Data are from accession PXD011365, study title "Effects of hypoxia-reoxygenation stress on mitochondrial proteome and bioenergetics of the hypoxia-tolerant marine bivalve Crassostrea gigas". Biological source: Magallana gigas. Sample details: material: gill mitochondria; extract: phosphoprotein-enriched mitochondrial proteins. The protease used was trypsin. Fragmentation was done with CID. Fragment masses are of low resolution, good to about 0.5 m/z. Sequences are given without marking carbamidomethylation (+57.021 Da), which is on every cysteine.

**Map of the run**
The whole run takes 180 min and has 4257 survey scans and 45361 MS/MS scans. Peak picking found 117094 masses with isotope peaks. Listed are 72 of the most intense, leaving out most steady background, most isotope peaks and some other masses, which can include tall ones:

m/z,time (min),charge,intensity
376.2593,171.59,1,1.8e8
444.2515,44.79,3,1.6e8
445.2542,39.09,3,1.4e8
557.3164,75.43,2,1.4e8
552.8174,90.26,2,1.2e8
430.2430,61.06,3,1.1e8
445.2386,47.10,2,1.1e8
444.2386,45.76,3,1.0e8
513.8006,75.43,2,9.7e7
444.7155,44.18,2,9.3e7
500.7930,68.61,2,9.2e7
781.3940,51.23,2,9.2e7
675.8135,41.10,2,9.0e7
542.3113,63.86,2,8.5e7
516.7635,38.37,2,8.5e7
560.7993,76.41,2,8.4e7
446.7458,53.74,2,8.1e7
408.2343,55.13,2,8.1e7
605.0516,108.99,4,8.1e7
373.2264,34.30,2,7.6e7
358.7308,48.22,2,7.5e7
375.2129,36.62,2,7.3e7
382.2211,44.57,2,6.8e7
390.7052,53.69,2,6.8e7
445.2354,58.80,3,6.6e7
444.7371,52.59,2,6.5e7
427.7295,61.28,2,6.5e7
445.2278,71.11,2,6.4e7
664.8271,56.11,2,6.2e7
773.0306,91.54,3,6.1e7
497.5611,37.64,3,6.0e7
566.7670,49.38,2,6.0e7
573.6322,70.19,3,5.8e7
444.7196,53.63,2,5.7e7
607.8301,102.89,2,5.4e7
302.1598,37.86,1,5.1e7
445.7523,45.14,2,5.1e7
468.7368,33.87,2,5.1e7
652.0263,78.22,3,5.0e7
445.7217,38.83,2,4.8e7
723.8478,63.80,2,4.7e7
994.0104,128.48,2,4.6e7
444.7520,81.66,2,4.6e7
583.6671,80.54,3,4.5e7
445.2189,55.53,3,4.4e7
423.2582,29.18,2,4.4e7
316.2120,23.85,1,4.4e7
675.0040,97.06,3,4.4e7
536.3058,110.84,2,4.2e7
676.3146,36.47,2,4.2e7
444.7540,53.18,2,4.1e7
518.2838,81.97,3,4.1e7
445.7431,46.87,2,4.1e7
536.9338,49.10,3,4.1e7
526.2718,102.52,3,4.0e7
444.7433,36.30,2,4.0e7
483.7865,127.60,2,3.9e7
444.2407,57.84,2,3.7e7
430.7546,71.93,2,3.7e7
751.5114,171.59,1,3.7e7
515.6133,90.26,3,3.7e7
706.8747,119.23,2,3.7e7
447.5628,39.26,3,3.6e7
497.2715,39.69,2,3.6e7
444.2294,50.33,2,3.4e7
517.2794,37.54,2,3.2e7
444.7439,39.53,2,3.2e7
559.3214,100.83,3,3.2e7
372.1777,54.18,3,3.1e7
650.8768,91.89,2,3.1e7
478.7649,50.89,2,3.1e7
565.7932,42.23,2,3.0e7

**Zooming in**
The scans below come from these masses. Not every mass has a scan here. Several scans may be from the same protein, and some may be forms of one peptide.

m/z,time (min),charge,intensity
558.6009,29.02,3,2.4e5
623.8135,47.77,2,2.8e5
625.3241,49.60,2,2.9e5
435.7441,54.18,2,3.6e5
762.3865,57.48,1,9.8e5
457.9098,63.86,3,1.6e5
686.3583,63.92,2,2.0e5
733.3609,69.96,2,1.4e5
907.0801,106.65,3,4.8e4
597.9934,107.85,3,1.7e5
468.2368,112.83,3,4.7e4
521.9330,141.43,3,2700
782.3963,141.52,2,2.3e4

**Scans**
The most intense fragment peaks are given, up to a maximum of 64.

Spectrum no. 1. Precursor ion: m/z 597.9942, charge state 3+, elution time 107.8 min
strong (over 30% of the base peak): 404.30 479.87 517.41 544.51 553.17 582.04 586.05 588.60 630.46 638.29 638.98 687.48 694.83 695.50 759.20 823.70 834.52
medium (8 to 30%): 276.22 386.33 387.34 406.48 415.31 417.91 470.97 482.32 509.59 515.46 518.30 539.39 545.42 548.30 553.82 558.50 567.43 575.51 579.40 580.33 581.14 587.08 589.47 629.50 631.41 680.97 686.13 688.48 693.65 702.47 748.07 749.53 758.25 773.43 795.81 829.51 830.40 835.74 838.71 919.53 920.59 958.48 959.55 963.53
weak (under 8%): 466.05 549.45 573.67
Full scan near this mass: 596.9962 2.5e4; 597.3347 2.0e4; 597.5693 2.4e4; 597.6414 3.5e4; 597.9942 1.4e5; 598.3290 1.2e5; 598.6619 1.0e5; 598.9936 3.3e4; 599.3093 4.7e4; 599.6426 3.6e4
Peak annotations:
y6	687.48
b10(2+)	553.17
y4	517.41
b15(2+)	823.70
y13(2+) or b13(2+)	694.83
b9(2+)	479.87
b14(2+)	759.20
b10-H2O(2+)	544.51
b12(2+)	638.29
b11(2+)	582.04
y7	834.52
y5	630.46
y3 or b3	404.30
b12-H2O(2+)	629.50
y6 iso1	688.48
y7(2+)	417.91
b13-H2O(2+) or y13-H2O(2+)	686.13
b9-H2O(2+)	470.97
y4 iso1	518.30
y8	963.53
b5	548.30
b9	958.48
y2	276.22
b8	829.51
y8(2+)	482.32
b8(2+)	415.31
b3-H2O or y3-H2O	386.33
b8-H2O(2+)	406.48
y5 iso1	631.41
b9 iso1	959.55
Peptide call: KQFGSPLAEFGLIQEK
Certainty: confident, 99%

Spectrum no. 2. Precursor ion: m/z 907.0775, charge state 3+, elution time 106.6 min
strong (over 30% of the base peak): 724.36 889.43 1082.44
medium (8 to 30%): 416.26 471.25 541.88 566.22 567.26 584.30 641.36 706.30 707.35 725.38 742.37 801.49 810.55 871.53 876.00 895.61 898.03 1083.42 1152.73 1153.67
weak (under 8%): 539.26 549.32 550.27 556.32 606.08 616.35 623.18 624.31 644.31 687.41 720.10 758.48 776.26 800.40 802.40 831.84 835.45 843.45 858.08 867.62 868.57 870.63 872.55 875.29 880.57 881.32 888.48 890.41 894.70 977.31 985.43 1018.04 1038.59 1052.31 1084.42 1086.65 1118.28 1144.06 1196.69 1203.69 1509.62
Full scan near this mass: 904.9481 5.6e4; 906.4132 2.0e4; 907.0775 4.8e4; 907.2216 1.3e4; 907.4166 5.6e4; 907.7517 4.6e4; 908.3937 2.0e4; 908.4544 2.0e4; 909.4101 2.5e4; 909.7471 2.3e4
Peak annotations:
b19-H2O(3+) or y19(3+)	724.36
y10	1082.44
y7-NH3	742.37
y10 iso1	1083.42
y10(2+)	541.88
y8-NH3	871.53
y4	416.26
b20(2+)	1152.73
y21(3+)	801.49
b14-H2O(2+)	810.55
b18(2+)	1038.59
b13	1509.62
y9	985.43
b7	800.40
y8	888.48
y6	644.31
y18(2+)	1018.04
y8-NH3 iso1	872.55
Peptide call: FGIDDHDYMNSLTKPPEDIDSPGR
Certainty: fairly confident, 90%

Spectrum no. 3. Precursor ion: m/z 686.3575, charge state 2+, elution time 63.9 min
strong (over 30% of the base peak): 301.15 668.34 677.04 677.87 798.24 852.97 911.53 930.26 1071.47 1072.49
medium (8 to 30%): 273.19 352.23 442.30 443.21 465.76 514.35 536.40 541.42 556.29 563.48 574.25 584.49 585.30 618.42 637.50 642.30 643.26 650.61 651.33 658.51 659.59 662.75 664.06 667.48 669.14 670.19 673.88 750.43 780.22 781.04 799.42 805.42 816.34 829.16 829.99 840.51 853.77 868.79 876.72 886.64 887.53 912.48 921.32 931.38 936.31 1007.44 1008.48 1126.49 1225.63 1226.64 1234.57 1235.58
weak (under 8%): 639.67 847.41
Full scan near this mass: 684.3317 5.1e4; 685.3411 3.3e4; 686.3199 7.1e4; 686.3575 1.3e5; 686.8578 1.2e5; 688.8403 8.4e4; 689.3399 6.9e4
Peak annotations:
y9	1071.47
precursor-H2O(2+)	677.04
y9 iso1	1072.49
y7 or b6-H2O	798.24
b2	301.15
y6-NH3	668.34
y8	911.53
b7	930.26
y10	1234.57
y5	556.29
b6	816.34
b9	1126.49
b4	574.25
y4	442.30
a2	273.19
y8 iso1	912.48
b7 iso1	931.38
y9(2+)	536.40
y10 iso1	1235.58
b10	1225.63
Peptide call: HYCIIENPVVK
Certainty: confident, 99%

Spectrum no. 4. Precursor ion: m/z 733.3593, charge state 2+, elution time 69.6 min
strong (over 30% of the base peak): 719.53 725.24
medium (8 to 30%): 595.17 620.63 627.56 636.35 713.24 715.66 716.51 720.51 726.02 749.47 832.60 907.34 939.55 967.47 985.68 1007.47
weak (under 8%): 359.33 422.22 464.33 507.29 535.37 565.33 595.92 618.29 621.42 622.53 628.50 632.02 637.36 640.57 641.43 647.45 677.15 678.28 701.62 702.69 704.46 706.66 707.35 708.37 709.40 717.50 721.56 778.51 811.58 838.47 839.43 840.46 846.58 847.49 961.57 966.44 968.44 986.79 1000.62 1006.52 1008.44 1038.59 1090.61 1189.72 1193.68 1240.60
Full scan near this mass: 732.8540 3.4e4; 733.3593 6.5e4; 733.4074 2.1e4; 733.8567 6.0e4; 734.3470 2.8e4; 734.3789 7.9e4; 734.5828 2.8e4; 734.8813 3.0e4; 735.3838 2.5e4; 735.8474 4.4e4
Peak annotations: no ion series assigned
Peptide call: no peptide assigned

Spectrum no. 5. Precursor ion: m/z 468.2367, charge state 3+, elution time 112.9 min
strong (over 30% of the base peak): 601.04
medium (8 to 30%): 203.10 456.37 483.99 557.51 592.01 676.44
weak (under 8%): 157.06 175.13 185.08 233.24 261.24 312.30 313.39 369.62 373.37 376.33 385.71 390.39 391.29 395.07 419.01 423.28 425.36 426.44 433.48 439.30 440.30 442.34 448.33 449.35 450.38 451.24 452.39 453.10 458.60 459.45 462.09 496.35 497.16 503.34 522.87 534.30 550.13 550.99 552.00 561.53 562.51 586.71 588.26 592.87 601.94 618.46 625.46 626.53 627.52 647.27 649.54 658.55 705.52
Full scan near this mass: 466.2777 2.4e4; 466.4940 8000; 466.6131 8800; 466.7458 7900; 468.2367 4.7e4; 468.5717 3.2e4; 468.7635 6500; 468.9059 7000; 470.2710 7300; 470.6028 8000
Peak annotations:
y10(2+)	601.04
y10-H2O(2+)	592.01
y8(2+)	483.99
y9(2+)	557.51
b2	203.10
y11(2+)	658.55
y7(2+)	426.44
y5	625.46
Peptide call: SDSFDLLEAIHR
Certainty: confident, 99%

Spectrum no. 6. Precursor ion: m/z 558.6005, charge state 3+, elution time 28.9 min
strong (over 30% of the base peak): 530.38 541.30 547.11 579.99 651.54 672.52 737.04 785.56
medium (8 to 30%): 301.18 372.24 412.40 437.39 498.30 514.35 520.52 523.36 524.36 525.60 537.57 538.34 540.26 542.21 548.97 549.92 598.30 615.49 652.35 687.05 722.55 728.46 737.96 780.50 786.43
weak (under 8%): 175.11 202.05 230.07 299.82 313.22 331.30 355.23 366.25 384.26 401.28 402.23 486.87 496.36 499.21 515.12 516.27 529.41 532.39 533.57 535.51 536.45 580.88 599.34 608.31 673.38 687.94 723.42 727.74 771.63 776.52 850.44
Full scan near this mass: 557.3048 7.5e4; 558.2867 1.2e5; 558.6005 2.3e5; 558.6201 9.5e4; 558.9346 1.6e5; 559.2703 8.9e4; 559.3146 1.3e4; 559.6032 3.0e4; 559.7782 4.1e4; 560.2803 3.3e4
Peak annotations:
y13(2+)	737.04
y12(2+)	672.52
y9(2+)	530.38
y10(2+)	579.99
y11(2+)	615.49
y14(2+)	780.50
b5-H2O	498.30
b6-NH3	598.30
y7(2+)	437.39
y8(2+)	486.87
y5	608.31
b2	202.05
b8(2+)	401.28
b6-NH3 iso1	599.34
Peptide call: NSENAVSVHQPYNSK
Certainty: confident, 99%

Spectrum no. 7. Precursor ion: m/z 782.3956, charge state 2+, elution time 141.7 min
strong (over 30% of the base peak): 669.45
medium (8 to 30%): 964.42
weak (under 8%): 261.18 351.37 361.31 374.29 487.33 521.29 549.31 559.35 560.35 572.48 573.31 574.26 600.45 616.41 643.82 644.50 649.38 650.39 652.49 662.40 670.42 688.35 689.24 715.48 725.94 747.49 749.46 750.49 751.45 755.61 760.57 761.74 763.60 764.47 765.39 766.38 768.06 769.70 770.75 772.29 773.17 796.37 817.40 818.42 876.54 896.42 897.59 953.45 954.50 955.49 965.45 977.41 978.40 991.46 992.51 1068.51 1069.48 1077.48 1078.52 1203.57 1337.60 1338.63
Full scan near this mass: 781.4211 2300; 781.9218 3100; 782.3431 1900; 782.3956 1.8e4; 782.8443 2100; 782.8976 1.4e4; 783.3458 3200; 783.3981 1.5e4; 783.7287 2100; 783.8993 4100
Peak annotations:
y10(2+)	669.45
y7	964.42
y4	573.31
y10	1337.60
y2	361.31
y5	688.35
b6	747.49
b5	600.45
y8	1077.48
b7	876.54
y6	817.40
y7 iso1	965.45
b8	991.46
y11(2+)	725.94
y10 iso1	1338.63
y5 iso1	689.24
b8 iso1	992.51
y8 iso1	1078.52
y6 iso1	818.42
y4 iso1	574.26
Peptide call: ILPYIFEDPDWR
Certainty: confident, 99%

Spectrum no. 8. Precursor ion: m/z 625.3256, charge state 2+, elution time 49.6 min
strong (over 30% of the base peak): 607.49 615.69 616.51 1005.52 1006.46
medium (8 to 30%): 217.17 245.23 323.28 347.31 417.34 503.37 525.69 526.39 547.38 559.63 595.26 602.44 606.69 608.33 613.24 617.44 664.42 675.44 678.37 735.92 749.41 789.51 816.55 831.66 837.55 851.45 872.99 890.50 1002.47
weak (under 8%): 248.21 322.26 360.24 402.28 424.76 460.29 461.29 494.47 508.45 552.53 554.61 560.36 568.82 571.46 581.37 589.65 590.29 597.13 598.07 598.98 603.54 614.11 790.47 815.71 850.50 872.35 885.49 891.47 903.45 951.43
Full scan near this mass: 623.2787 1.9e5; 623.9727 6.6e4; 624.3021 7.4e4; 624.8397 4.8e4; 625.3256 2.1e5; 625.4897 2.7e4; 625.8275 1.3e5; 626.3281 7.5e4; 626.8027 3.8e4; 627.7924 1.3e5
Peak annotations:
precursor-H2O(2+)	616.51
y9	1005.52
y9 iso1	1006.46
a2	217.17
y8	890.50
y3	347.31
y7	789.51
b2	245.23
y5	547.38
b9	1002.47
y6	675.44
y9(2+)	503.37
b8	903.45
y2	248.21
y4	460.29
y8 iso1	891.47
b3	360.24
b8-H2O	885.49
b4	461.29
Peptide call: MIDTNQSIVTK
Certainty: confident, 99%

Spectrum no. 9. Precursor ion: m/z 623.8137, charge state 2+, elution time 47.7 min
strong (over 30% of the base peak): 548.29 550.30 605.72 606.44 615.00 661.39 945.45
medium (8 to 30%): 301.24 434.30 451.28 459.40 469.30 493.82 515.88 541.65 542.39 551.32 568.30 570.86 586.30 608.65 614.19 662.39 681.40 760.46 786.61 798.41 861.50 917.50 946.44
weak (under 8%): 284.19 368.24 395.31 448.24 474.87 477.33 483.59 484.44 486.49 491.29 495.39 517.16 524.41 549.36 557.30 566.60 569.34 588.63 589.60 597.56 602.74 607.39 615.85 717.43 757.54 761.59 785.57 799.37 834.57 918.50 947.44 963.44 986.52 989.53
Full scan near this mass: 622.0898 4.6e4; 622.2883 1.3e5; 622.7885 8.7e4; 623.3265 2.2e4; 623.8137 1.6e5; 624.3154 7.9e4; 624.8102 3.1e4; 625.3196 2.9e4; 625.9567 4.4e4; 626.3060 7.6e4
Peak annotations:
y5	661.39
y9-H2O(2+)	550.30
precursor-H2O(2+)	615.00
y4	548.29
b5-H2O	568.30
y5 iso1	662.39
y6	760.46
b6-H2O	681.40
y7	861.50
y3	434.30
b5	586.30
b4-H2O	469.30
y8	989.53
y4 iso1	549.36
y8(2+)	495.39
b3-H2O	368.24
y6 iso1	761.59
Peptide call: EQQTVLNCVR
Certainty: confident, 99%

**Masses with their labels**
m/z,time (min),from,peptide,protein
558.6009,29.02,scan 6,NSENAVSVHQPYNSK,"Acyl-CoA dehydrogenase family member 9, mitochondrial (A0A8W8LL99)"
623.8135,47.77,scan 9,EQQTVLNCVR,Xylose isomerase (K1QKM4)
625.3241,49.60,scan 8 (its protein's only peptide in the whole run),MIDTNQSIVTK,Large ribosomal subunit protein mL53 (A0A8W8NE86) (rests on one peptide)
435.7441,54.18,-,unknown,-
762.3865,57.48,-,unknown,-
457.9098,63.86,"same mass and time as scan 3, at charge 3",HYCIIENPVVK,Major vault protein (K1QQR1)
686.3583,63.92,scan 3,HYCIIENPVVK,Major vault protein (K1QQR1)
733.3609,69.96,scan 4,unknown,-
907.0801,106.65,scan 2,FGIDDHDYMNSLTKPPEDIDSPGR,1-phosphatidylinositol-5-phosphate 4-kinase (A0A8W8M7W2)
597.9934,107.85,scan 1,KQFGSPLAEFGLIQEK,"Acyl-CoA dehydrogenase family member 9, mitochondrial (A0A8W8LL99)"
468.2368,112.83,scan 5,SDSFDLLEAIHR,Uncharacterized protein (A0A8W8IWB8)
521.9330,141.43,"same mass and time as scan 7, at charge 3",ILPYIFEDPDWR,Xylose isomerase (K1QKM4)
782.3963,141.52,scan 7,ILPYIFEDPDWR,Xylose isomerase (K1QKM4)

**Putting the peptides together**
- Scans 1 and 6: 2 peptides of Acyl-CoA dehydrogenase family member 9, mitochondrial (A0A8W8LL99, Magallana gigas). These scans cover residues 360-375 and 513-527 of its 665 residues.
- Scans 7 and 9: 2 peptides of Xylose isomerase (CGI_10007621, K1QKM4, Magallana gigas). These scans cover residues 527-536 and 541-552 of its 882 residues.